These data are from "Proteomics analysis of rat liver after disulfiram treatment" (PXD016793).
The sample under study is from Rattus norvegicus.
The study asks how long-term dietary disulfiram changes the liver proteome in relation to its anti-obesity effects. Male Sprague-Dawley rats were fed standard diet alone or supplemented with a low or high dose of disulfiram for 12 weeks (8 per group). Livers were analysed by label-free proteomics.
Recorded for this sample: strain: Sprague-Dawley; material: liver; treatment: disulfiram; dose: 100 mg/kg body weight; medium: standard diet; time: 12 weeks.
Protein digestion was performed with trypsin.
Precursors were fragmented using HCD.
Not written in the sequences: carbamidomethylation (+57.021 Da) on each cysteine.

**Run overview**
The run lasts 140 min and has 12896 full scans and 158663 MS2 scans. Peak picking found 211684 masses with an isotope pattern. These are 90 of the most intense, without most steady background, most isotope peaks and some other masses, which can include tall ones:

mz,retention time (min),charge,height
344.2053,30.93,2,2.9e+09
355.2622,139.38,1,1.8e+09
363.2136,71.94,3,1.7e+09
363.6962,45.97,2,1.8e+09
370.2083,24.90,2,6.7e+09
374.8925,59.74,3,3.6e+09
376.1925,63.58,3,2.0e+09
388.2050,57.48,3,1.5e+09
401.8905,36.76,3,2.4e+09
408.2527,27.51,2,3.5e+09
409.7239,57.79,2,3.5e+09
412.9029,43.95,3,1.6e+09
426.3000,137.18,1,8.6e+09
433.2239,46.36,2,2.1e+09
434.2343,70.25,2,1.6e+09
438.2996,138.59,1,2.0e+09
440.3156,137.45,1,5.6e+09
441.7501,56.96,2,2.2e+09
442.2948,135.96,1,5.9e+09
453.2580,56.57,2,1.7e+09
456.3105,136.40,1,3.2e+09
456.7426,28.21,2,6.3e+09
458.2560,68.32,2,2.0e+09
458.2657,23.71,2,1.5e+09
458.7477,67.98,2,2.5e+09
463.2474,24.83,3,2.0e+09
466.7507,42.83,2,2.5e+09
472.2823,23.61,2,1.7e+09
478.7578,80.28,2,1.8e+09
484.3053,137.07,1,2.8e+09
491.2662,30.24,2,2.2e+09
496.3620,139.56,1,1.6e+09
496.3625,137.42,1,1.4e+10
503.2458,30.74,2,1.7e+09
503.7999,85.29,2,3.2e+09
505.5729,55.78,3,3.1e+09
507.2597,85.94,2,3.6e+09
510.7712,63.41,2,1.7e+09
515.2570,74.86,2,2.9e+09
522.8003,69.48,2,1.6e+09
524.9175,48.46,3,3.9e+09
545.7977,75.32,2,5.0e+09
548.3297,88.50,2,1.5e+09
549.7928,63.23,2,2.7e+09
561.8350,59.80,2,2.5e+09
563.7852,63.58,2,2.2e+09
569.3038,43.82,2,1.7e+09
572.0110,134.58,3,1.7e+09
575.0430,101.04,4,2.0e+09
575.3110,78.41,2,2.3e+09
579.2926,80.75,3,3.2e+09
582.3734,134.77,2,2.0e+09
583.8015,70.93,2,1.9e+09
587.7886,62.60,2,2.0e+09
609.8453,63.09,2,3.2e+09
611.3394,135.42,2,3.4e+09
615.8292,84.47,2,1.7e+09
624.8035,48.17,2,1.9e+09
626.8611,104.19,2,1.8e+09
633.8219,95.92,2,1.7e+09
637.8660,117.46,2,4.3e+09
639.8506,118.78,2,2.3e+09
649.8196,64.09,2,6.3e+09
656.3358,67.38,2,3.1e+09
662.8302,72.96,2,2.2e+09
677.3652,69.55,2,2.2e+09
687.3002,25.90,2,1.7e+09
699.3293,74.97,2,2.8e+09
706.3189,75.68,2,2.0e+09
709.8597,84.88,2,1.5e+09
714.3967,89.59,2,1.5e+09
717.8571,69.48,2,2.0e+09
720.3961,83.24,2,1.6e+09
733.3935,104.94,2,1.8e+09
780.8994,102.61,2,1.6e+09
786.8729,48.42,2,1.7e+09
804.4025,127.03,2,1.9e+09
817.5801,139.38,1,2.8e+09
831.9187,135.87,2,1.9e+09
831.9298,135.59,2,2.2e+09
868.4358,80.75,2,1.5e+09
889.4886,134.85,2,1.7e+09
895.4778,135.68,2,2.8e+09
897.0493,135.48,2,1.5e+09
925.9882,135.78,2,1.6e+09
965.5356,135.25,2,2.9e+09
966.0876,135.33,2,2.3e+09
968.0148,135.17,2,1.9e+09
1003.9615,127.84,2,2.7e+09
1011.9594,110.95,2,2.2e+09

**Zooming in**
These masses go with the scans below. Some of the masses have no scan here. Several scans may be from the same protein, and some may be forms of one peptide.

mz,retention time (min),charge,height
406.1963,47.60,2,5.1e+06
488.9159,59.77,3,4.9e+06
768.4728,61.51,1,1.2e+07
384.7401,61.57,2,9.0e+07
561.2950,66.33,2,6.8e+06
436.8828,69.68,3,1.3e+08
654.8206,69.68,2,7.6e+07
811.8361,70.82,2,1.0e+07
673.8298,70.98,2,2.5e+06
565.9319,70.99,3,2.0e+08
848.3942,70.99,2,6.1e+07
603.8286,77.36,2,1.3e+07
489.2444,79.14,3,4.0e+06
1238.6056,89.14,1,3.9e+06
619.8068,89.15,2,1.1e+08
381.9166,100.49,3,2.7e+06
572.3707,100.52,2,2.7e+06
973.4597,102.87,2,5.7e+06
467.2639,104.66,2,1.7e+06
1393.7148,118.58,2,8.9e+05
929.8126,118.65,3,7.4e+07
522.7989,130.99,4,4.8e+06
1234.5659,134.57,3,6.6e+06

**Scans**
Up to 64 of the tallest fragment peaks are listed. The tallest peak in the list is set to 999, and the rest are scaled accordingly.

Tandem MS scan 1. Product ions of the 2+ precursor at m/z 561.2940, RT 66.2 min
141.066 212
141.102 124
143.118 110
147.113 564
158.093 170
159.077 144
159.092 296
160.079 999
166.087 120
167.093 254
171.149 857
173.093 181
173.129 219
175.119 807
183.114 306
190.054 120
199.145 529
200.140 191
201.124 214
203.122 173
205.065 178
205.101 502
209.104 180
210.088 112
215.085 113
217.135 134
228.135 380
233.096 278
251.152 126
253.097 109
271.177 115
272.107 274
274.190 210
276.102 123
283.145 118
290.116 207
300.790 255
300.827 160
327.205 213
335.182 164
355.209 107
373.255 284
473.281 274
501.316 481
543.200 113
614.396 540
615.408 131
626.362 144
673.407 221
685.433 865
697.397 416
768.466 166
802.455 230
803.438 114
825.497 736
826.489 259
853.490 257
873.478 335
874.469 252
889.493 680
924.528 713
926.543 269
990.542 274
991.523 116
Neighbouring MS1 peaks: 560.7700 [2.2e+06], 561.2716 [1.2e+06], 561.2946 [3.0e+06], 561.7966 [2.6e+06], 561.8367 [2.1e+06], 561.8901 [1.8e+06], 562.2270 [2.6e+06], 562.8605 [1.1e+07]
Interpreted peaks: 175.119: y(1), 274.190: y(2), 373.255: y(3), 501.316: y(4), 614.396: y(5), 685.433: y(6), 889.493: y(8), 990.542: y(9), 233.096: b(2), 290.116: b(3), 158.093: y(1)-17, 825.497: y(8)-64, 926.543: y(9)-64, 215.085: b(2)-18, 272.107: b(3)-18, 205.101: a(2), 276.102: internal-GM[Oxidation]A
Proposed peptide: MTGM[Oxidation]ALQVVR
Confidence: 0.99
Probable co-eluting peptide: VVAGVASALAHK (2+), giving 147.113: y(1), 199.145: b(2), 327.205: b(4), 355.209: y(3), 626.362: y(6), 697.397: y(7), 768.466: b(9), 853.490: y(9), 924.528: y(10)

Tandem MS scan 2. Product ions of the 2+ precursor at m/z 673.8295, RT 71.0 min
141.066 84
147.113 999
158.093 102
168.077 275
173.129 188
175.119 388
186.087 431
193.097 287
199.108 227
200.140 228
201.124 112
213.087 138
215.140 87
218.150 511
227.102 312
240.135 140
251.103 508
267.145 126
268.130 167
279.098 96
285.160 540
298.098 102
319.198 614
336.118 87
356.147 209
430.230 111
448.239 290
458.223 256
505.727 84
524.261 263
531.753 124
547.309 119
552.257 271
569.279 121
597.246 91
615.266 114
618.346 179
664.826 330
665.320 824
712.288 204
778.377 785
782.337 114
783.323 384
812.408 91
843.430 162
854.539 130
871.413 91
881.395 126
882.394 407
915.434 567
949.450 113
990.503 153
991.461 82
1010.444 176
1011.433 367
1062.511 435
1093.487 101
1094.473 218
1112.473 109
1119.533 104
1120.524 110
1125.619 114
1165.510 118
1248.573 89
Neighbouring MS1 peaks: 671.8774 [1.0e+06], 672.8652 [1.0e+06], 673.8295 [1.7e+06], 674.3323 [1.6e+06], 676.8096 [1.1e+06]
Interpreted peaks: 147.113: y(1), 218.150: y(2), 319.198: y(3), 448.239: y(4), 547.309: y(5), 618.346: y(6), 778.377: y(7), 915.434: y(8), 458.223: y(8)^2, 1062.511: y(9), 531.753: y(9)^2, 186.087: b(2), 569.279: b(5), 200.140: y(2)-18, 201.124: y(2)-17, 430.230: y(4)-18, 168.077: b(2)-18, 267.145: b(3)-18, 268.130: b(3)-17, 552.257: b(5)-17, 712.288: b(6)-17, 782.337: b(7)-18, 783.323: b(7)-17, 882.394: b(8)-17, 1010.444: b(9)-18, 1011.433: b(9)-17, 505.727: b(9)-18^2, 1112.473: b(10)-17, 158.093: a(2), 664.826: precursor-18^2, 665.320: precursor-17^2, 298.098: internal-HC
Proposed peptide: QGVFHCAVETAK
Confidence: 0.99

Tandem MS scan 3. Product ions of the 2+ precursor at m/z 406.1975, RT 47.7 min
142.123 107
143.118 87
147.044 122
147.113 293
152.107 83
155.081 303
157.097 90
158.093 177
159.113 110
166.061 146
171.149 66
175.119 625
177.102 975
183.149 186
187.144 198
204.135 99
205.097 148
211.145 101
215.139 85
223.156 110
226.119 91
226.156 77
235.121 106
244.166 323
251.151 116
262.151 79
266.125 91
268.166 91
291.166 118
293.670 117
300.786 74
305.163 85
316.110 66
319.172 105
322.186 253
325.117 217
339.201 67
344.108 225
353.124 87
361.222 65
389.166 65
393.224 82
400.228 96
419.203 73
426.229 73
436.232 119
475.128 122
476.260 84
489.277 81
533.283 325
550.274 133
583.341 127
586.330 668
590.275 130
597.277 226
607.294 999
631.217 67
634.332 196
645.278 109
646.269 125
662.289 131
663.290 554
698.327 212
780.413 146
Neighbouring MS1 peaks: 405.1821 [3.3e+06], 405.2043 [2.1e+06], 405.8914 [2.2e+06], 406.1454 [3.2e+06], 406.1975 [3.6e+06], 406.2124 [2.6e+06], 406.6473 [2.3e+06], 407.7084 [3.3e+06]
Interpreted peaks: 175.119: y(1), 322.186: y(2), 436.232: y(3), 550.274: y(4), 607.294: y(5), 205.097: b(2), 158.093: y(1)-17, 305.163: y(2)-17, 419.203: y(3)-17, 177.102: a(2)
Proposed peptide: GFGNNFR
Confidence: 0.99

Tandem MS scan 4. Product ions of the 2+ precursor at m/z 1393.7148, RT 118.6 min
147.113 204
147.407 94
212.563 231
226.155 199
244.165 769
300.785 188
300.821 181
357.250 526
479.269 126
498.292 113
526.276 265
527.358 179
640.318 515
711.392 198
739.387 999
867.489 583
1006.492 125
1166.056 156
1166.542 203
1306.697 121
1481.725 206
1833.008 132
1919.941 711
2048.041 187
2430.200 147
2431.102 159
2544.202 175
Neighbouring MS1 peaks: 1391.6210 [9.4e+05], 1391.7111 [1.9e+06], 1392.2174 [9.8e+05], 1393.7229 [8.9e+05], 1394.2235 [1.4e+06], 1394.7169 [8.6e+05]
Interpreted peaks: 147.113: y(1), 244.165: y(2), 357.250: y(3), 527.358: y(5), 1919.941: y(17), 2048.041: y(18), 526.276: b(4), 640.318: b(5), 739.387: b(6), 867.489: b(7), 1481.725: b(12), 1166.056: b(20)^2, 226.155: y(2)-18, 1006.492: b(17)-18^2, 711.392: a(6), 479.269: internal-HNVK
Proposed peptide: IQFHNVKPECLDAYNSLTEAVLPK
Confidence: 0.90

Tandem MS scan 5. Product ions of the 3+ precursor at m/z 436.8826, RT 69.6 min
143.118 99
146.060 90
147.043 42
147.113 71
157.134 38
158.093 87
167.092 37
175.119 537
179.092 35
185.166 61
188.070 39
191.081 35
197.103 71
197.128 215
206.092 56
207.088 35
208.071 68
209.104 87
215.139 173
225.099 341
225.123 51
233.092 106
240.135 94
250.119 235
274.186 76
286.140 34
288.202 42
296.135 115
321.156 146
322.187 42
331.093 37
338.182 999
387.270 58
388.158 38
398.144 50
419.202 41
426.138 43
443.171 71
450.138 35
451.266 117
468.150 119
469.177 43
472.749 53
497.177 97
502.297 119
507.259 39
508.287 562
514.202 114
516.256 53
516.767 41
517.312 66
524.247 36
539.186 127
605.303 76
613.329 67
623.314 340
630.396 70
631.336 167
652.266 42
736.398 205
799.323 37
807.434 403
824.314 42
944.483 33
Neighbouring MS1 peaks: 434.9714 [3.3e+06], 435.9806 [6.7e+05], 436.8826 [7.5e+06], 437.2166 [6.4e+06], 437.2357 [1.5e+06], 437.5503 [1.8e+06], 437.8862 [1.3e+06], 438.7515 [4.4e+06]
Interpreted peaks: 175.119: y(1), 338.182: y(2), 451.266: y(3), 508.287: y(4), 623.314: y(5), 736.398: y(6), 807.434: y(7), 472.749: y(8)^2, 158.093: y(1)-17, 321.156: y(2)-17, 605.303: y(5)-18, 507.259: y(9)-18^2, 250.119: a(2), 197.103: internal-SH-28, 207.088: internal-SH-18, 209.104: internal-HA, 225.099: internal-SH, 286.140: internal-LDG, 296.135: internal-SHA, 322.187: internal-HAL, 388.158: internal-YSH
Proposed peptide: NYSHALDGLYR
Confidence: 0.99

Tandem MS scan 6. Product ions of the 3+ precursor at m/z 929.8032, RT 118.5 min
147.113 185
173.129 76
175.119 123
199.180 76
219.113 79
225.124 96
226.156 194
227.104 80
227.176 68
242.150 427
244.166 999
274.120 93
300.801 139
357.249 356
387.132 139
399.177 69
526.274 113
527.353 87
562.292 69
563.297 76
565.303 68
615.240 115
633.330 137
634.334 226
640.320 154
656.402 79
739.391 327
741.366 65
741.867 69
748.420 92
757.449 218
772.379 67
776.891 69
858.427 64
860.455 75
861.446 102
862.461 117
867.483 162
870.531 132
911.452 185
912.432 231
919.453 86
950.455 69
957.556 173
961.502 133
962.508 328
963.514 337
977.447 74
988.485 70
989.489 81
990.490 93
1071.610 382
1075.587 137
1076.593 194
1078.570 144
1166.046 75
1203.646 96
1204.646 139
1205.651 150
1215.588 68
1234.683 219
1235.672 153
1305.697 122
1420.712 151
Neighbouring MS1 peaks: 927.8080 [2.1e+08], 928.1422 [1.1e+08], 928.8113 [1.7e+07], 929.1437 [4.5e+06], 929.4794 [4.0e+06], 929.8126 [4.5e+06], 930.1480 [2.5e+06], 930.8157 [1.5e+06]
Interpreted peaks: 147.113: y(1), 244.166: y(2), 357.249: y(3), 527.353: y(5), 656.402: y(6), 757.449: y(7), 870.531: y(8), 957.556: y(9), 1071.610: y(10), 1234.683: y(11), 1305.697: y(12), 1420.712: y(13), 242.150: b(2), 526.274: b(4), 640.320: b(5), 739.391: b(6), 867.483: b(7), 741.366: b(12)^2, 776.891: b(13)^2, 858.427: b(14)^2, 1166.046: b(20)^2, 1215.588: b(21)^2, 226.156: y(2)-18, 225.124: b(2)-17, 1075.587: b(9)-18, 950.455: b(16)-17^2, 227.104: internal-PE, 274.120: internal-CL, 387.132: internal-PEC, 399.177: internal-FHN, 615.240: internal-PECLD, 741.867: b(12)^2 iso1, 1076.593: b(9)-18 iso1
Proposed peptide: IQFHNVKPECLDAYNSLTEAVLPK selected as M+1
Confidence: 0.90

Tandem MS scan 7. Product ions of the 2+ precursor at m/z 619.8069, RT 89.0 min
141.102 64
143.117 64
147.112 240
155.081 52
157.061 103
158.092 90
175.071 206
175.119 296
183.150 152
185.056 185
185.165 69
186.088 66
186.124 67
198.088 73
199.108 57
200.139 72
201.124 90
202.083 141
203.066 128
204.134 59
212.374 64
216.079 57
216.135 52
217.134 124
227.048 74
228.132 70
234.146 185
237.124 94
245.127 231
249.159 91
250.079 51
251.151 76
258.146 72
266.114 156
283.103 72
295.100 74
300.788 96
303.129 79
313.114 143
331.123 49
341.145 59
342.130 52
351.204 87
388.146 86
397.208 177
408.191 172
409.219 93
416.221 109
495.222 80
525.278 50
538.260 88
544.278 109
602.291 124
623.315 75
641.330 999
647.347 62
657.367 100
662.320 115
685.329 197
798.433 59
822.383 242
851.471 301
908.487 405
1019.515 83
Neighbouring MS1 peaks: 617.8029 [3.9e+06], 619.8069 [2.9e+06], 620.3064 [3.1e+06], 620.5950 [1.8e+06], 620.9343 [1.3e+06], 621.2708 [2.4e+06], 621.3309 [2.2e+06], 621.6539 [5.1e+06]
Interpreted peaks: 147.112: y(1), 234.146: y(2), 397.208: y(3), 544.278: y(4), 641.330: y(5), 851.471: y(7), 908.487: y(8), 203.066: b(2), 331.123: b(3), 388.146: b(4), 216.135: y(2)-18, 623.315: y(5)-18, 1019.515: y(9)-17, 185.056: b(2)-18, 313.114: b(3)-18, 175.071: a(2), 303.129: a(3), 155.081: internal-GP, 158.092: internal-QG-28, 186.088: internal-QG, 217.134: internal-PF-28, 245.127: internal-PF, 408.191: internal-PFY, 495.222: internal-PFYS
Proposed peptide: DSQGPLPFYSK
Confidence: 0.99

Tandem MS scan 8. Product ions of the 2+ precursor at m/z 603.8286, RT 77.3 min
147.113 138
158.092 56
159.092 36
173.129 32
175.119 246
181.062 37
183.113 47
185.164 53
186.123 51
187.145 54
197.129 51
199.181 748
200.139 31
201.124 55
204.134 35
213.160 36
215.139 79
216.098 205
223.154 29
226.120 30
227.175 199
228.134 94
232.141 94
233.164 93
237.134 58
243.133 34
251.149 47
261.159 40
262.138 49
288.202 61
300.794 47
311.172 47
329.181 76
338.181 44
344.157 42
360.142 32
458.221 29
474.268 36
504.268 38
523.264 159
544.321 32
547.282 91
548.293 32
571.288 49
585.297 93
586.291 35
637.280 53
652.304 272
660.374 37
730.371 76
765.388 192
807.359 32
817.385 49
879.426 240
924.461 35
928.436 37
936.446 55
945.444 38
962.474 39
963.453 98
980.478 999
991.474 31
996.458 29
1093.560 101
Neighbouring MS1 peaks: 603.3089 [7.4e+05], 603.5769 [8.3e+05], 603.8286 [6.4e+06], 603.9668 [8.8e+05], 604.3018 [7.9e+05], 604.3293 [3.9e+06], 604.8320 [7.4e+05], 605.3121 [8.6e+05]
Interpreted peaks: 175.119: y(1), 338.181: y(2), 523.264: y(4), 652.304: y(5), 765.388: y(6), 879.426: y(7), 980.478: y(8), 1093.560: y(9), 547.282: y(9)^2, 227.175: b(2), 158.092: y(1)-17, 962.474: y(8)-18, 963.453: y(8)-17, 199.181: a(2), 187.145: internal-IT-28, 197.129: internal-IT-18, 200.139: internal-NL-28, 215.139: internal-IT, 216.098: internal-TN, 228.134: internal-NL, 243.133: internal-LE, 311.172: internal-ITN-18, 329.181: internal-ITN, 458.221: internal-TNLE
Proposed peptide: IITNLENAYR
Confidence: 0.99

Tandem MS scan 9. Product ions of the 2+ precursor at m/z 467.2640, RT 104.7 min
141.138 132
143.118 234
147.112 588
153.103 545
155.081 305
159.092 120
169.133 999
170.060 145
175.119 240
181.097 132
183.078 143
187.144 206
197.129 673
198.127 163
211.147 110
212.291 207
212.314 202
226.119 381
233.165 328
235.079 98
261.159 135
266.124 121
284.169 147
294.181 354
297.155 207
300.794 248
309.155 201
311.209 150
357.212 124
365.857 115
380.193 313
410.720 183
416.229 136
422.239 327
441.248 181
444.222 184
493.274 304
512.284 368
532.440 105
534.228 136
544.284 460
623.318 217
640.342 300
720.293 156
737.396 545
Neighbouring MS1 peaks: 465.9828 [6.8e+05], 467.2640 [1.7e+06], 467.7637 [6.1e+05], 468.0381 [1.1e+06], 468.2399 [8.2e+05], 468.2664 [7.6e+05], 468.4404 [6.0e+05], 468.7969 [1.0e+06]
Interpreted peaks: 147.112: y(1), 441.248: y(3), 512.284: y(4), 737.396: y(6), 197.129: b(2), 294.181: b(3), 422.239: b(4), 493.274: b(5), 640.342: b(6), 623.318: b(6)-17, 169.133: a(2), 155.081: internal-GP, 226.119: internal-PQ, 297.155: internal-PQA, 444.222: internal-PQAF
Proposed peptide: [Delta:H(2)C(2)]-LGPQAFFK
Confidence: 0.85
Runners-up: something unlisted (prob. 0.15)

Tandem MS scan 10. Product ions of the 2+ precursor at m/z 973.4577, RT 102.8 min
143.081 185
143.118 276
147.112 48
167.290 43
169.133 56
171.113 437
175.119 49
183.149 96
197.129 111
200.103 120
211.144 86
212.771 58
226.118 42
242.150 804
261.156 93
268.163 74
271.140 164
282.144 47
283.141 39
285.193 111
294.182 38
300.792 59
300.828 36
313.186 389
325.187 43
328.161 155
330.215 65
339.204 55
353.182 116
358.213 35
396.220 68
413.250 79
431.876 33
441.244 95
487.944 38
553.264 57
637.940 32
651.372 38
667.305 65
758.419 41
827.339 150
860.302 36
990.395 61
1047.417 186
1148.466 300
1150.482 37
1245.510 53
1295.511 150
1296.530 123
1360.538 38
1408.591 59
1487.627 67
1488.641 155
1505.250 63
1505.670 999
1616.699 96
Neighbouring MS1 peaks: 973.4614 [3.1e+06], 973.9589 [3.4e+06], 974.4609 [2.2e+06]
Interpreted peaks: 147.112: y(1), 261.156: y(2), 553.264: y(4), 667.305: y(5), 827.339: y(6), 990.395: y(7), 1047.417: y(8), 1148.466: y(9), 1505.670: y(12), 171.113: b(2), 242.150: b(3), 313.186: b(4), 441.244: b(5), 651.372: b(7), 1488.641: y(12)-17, 1616.699: y(13)-17, 143.118: a(2), 285.193: a(4), 413.250: a(5), 143.081: internal-AA, 183.149: internal-PL-28, 200.103: internal-AQ, 211.144: internal-PL, 226.118: internal-QP, 271.140: internal-AAQ, 339.204: internal-QPL, 358.213: internal-PLF
Proposed peptide: GIAAQPLFTGYCNYENK
Confidence: 0.99

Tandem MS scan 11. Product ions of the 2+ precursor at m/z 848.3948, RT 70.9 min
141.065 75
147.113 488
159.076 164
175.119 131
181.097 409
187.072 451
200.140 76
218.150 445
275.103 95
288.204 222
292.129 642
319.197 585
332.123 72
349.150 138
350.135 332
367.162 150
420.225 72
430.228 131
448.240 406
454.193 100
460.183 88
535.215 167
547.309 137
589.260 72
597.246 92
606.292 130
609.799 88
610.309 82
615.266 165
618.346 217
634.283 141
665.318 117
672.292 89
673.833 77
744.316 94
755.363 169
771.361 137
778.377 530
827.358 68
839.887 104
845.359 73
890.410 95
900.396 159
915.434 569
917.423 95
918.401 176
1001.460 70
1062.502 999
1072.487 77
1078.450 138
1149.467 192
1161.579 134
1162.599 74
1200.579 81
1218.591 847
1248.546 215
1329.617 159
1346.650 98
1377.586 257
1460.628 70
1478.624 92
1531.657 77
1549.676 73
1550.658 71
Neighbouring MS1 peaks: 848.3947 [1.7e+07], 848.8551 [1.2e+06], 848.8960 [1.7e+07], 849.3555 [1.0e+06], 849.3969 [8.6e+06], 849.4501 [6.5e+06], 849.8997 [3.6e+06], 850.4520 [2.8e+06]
Against scan 2, this peptide measures about 349.13 Da heavier. The two peak together, so the shorter may have broken off the longer in the ion source. Shared peaks include scan 2's y(2), y(3), y(4), y(5), y(6), y(7), y(8) and y(9). Shifted by that mass: scan 2's b(2) to 535.215 (b(5) here), b(5) to 918.401 (b(8) here).
Interpreted peaks: 147.113: y(1), 218.150: y(2), 319.197: y(3), 448.240: y(4), 547.309: y(5), 618.346: y(6), 778.377: y(7), 915.434: y(8), 1062.502: y(9), 1161.579: y(10), 1218.591: y(11), 609.799: y(11)^2, 1346.650: y(12), 673.833: y(12)^2, 755.363: y(13)^2, 187.072: b(2), 350.135: b(3), 535.215: b(5), 634.283: b(6), 918.401: b(8), 1078.450: b(9), 1149.467: b(10), 1248.546: b(11), 1377.586: b(12), 1478.624: b(13), 1549.676: b(14), 200.140: y(2)-18, 430.228: y(4)-18, 1200.579: y(11)-18, 1329.617: y(12)-17, 665.318: y(12)-17^2, 332.123: b(3)-18, 460.183: b(4)-18, 900.396: b(8)-18, 1460.628: b(13)-18, 1531.657: b(14)-18, 159.076: a(2), 606.292: a(6), 890.410: a(8), 839.887: precursor-17^2, 292.129: internal-YQ, 349.150: internal-YQG
Proposed peptide: GEYQGVFHCAVETAK
Confidence: 0.99

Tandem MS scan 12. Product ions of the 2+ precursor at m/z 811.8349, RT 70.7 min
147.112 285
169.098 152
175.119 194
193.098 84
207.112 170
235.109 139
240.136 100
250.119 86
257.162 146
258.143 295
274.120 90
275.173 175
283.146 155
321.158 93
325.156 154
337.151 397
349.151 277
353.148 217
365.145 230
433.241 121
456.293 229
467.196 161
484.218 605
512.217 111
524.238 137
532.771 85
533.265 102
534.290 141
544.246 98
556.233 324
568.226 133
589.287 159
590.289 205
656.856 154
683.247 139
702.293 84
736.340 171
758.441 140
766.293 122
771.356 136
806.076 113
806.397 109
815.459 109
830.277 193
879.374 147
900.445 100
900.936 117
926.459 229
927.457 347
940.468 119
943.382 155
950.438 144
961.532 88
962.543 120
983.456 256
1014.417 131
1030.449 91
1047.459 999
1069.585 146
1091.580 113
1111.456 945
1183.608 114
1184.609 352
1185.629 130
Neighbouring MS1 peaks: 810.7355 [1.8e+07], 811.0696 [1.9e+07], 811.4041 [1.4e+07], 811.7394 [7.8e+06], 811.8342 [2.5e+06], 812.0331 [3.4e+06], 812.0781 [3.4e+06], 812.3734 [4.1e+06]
Interpreted peaks: 147.112: y(1), 568.226: y(4), 683.247: y(5), 830.277: y(6), 943.382: y(7), 1014.417: y(8), 1111.456: y(9), 556.233: y(9)^2, 235.109: b(2), 349.151: b(4), 512.217: b(5), 879.374: y(7)-64, 1047.459: y(9)-64, 524.238: y(9)-64^2, 274.120: b(3)-18, 207.112: a(2), 321.158: a(4), 484.218: a(5), 365.145: internal-SGGY, 544.246: internal-PALM[Oxidation]D
Proposed peptide: FSGGYPALM[Oxidation]DCM[Oxidation]NK
Confidence: 0.99

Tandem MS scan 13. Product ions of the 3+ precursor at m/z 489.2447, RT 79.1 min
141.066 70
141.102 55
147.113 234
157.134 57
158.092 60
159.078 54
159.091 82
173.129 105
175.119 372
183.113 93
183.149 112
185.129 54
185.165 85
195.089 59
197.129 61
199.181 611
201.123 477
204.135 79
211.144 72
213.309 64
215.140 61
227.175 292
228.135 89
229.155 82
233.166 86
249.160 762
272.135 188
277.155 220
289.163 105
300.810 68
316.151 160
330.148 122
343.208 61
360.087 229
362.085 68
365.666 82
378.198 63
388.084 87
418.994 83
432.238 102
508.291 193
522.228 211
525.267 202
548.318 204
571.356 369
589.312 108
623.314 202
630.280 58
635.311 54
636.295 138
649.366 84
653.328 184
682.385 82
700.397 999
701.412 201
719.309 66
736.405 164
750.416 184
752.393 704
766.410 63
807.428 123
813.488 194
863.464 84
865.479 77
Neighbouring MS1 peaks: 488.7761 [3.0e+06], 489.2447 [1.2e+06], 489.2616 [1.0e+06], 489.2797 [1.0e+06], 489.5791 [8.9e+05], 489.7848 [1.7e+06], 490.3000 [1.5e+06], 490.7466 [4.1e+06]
Relative to scan 5, this peptide measures about 157.09 Da heavier. Recurring here: scan 5's y(1), y(4), y(5), y(6) and y(7).
Interpreted peaks: 175.119: y(1), 508.291: y(4), 623.314: y(5), 736.405: y(6), 807.428: y(7), 272.135: b(2), 522.228: b(4), 330.148: b(5)^2, 365.666: b(6)^2, 158.092: y(1)-17
Proposed peptide: RN[Deamidated]YSHALDGLYR
Confidence: 0.90

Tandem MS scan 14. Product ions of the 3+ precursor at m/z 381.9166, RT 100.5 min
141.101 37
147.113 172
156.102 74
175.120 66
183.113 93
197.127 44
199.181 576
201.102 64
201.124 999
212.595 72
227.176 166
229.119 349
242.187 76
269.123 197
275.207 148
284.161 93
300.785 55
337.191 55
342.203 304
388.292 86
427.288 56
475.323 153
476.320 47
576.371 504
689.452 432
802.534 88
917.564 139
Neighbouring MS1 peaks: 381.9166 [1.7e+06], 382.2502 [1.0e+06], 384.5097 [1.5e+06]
Interpreted peaks: 147.113: y(1), 275.207: y(2), 388.292: y(3), 475.323: y(4), 576.371: y(5), 689.452: y(6), 802.534: y(7), 917.564: y(8), 227.176: b(2), 342.203: b(3), 199.181: a(2), 183.113: internal-SL-18, 201.124: internal-SL, 229.119: internal-LD, 242.187: internal-LK
Proposed peptide: ILDIITSLKK
Confidence: 0.99

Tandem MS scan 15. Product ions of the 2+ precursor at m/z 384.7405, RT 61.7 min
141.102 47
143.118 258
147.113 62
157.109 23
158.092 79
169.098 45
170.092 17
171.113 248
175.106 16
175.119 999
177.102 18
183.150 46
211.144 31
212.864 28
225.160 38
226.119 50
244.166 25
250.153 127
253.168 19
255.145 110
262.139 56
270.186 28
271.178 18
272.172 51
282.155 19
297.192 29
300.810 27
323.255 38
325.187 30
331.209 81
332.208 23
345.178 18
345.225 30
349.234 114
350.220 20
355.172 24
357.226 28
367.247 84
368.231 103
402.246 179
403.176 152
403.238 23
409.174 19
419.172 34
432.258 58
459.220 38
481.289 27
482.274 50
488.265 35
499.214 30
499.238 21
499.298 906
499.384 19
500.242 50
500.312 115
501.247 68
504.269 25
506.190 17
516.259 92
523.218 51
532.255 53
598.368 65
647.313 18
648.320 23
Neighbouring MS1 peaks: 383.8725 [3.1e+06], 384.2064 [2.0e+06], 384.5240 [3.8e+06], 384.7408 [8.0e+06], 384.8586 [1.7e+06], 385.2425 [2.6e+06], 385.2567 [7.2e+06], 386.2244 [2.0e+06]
Interpreted peaks: 175.119: y(1), 331.209: y(3), 402.246: y(4), 499.298: y(5), 250.153: y(5)^2, 598.368: y(6), 171.113: b(2), 157.109: y(1)-18, 158.092: y(1)-17, 482.274: y(5)-17, 143.118: a(2), 141.102: internal-PA-28, 169.098: internal-PA, 226.119: internal-PAG, 325.187: internal-VPAG
Proposed peptide: GLVPAGVR
Confidence: 0.95
Probable co-eluting peptide: MRDILNM[Oxidation]DK (3+), giving 147.113: y(1), 262.139: y(2), 403.176: b(3), 409.174: y(3), 516.259: b(4), 523.218: y(4)

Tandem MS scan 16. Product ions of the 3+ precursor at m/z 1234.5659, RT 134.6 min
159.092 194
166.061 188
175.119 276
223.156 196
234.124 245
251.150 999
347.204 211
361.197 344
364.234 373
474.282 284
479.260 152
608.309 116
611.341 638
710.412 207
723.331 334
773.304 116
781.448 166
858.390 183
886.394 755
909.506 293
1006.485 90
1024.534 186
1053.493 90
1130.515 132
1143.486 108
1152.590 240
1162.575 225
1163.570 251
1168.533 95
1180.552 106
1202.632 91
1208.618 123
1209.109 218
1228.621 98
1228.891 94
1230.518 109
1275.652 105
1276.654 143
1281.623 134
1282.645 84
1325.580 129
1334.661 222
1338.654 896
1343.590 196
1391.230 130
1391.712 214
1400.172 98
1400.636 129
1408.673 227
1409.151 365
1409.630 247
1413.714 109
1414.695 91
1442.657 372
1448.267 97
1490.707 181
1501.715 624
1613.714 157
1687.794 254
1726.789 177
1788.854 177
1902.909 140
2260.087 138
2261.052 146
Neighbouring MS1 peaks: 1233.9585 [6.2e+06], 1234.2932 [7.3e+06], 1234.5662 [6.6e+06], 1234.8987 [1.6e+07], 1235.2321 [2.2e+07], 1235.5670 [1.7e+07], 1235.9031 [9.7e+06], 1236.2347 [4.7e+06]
Interpreted peaks: 175.119: y(1), 361.197: y(2), 474.282: y(3), 611.341: y(4), 710.412: y(5), 781.448: y(6), 909.506: y(7), 1024.534: y(8), 1152.590: y(9), 1281.623: y(10), 1338.654: y(11), 1501.715: y(12), 1687.794: y(13), 1788.854: y(14), 1902.909: y(15), 1130.515: y(18)^2, 251.150: b(2), 364.234: b(3), 479.260: b(4), 608.309: b(5), 723.331: b(6), 886.394: b(7), 1143.486: b(9), 1230.518: b(10), 1343.590: b(11), 1442.657: b(12), 1613.714: b(14), 1325.580: b(11)-18, 223.156: a(2), 1228.891: precursor-17^3, 159.092: W immonium
Proposed peptide: LHLDEDYPCSLVGNWNTWYGEQDQAVHLWR
Confidence: 0.99

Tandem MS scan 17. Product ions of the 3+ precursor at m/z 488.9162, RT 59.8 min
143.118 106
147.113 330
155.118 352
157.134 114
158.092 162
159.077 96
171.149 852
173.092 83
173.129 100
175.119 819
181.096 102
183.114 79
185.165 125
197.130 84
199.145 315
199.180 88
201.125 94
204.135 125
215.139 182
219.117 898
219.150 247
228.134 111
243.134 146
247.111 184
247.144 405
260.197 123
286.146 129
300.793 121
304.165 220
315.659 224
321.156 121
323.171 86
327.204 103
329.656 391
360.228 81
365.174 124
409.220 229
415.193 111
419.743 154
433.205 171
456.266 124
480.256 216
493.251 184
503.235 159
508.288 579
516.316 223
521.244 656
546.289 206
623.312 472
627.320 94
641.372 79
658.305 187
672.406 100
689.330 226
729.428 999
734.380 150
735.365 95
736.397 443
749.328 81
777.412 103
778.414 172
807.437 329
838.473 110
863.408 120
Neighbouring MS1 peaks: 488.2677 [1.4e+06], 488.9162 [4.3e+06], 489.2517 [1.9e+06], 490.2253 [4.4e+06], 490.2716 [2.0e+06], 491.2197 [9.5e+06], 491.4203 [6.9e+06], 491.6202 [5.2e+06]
Relative to scan 13, the neutral mass is about 0.99 Da lighter. Recurring here: scan 13's y(1), y(4), y(5), y(6) and y(7). Moved by the same mass, divided by the ion's charge: that scan's b(4) to 521.244, b(5)^2 to 329.656, b(6)^2 to 365.174.
Interpreted peaks: 175.119: y(1), 508.288: y(4), 623.312: y(5), 736.397: y(6), 807.437: y(7), 521.244: b(4), 658.305: b(5), 329.656: b(5)^2, 365.174: b(6)^2, 158.092: y(1)-17, 321.156: y(2)-17, 503.235: b(4)-18, 493.251: a(4), 409.220: internal-SHAL
Proposed peptide: RNYSHALDGLYR
Confidence: 0.99

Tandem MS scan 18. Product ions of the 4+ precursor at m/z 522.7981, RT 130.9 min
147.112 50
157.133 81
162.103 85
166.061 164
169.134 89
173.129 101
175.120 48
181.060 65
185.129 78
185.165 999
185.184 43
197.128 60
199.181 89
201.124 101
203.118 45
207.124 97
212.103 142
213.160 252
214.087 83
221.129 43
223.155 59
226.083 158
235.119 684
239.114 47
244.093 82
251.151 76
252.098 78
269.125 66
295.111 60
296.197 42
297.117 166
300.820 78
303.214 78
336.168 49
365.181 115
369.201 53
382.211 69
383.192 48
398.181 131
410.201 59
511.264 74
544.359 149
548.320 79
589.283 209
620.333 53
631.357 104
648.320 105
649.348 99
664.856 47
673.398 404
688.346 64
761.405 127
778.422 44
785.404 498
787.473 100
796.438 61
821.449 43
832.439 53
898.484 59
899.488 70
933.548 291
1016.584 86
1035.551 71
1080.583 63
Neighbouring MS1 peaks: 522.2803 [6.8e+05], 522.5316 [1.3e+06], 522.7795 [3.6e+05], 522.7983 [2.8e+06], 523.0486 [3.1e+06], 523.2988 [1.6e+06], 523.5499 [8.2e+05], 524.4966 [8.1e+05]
Interpreted peaks: 147.112: y(1), 303.214: y(2), 544.359: y(4), 673.398: y(5), 933.548: y(7), 1080.583: y(8), 664.856: y(10)^2, 821.449: y(13)^2, 213.160: b(2), 548.320: b(5), 1016.584: y(8)-64, 185.165: a(2), 336.168: internal-PHT
Proposed peptide: LVPHTVLTFM[Oxidation]FLEQLRK
Confidence: 0.99
Probable co-eluting peptide: ENALLPNWLHLPVGYHGR (4+), giving 175.120: y(1), 244.093: b(2), 369.201: y(3), 589.283: y(5), 785.404: y(7), 898.484: y(8), 1035.551: y(9)

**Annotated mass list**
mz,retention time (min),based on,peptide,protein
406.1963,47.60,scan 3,GFGNNFR,Hexb
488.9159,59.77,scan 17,RNYSHALDGLYR,Slc25a10
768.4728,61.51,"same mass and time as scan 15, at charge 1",GLVPAGVR,Slc25a10
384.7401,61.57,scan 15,GLVPAGVR,Slc25a10
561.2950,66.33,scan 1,MTGM[Oxidation]ALQVVR,Slc25a10
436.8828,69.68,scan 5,NYSHALDGLYR,Slc25a10
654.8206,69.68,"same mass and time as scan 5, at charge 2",NYSHALDGLYR,Slc25a10
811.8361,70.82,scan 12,FSGGYPALM[Oxidation]DCM[Oxidation]NK,Nipsnap1
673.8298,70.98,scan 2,QGVFHCAVETAK,Slc25a10
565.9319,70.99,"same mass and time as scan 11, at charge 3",GEYQGVFHCAVETAK,Slc25a10
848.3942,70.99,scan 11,GEYQGVFHCAVETAK,Slc25a10
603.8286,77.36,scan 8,IITNLENAYR,Hexb
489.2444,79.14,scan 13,RN[Deamidated]YSHALDGLYR,Slc25a10
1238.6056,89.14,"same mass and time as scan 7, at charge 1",DSQGPLPFYSK,Slc25a10
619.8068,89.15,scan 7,DSQGPLPFYSK,Slc25a10
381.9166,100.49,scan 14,ILDIITSLKK,Hexb
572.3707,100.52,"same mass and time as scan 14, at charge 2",ILDIITSLKK,Hexb
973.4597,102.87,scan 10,GIAAQPLFTGYCNYENK,Hexb
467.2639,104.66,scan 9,[Delta:H(2)C(2)]-LGPQAFFK,Slc25a10
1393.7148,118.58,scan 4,IQFHNVKPECLDAYNSLTEAVLPK,Nipsnap1
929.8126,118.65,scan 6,IQFHNVKPECLDAYNSLTEAVLPK selected as M+1,Nipsnap1
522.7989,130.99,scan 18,LVPHTVLTFM[Oxidation]FLEQLRK,Slc25a10
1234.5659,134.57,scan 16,LHLDEDYPCSLVGNWNTWYGEQDQAVHLWR,Nipsnap1

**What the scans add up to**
- Scans 1, 2, 5, 7, 9, 11, 13, 15, 17 and 18: 9 peptides of Mitochondrial dicarboxylate carrier (Slc25a10, O89035). These scans cover residues 43-52, 91-101, 138-149 and 231-278 of its 286 residues.
- Scans 3, 8, 10 and 14: 4 peptides of Beta-hexosaminidase subunit beta (Hexb, Q6AXR4). These scans cover residues 353-359, 369-378, 496-505 and 518-534 of its 537 residues.
- Scans 4, 6, 12 and 16: 3 peptides of Nipsnap homolog 1 (Nipsnap1, A0A8I6ALY8). These scans cover residues 104-171 of its 314 residues.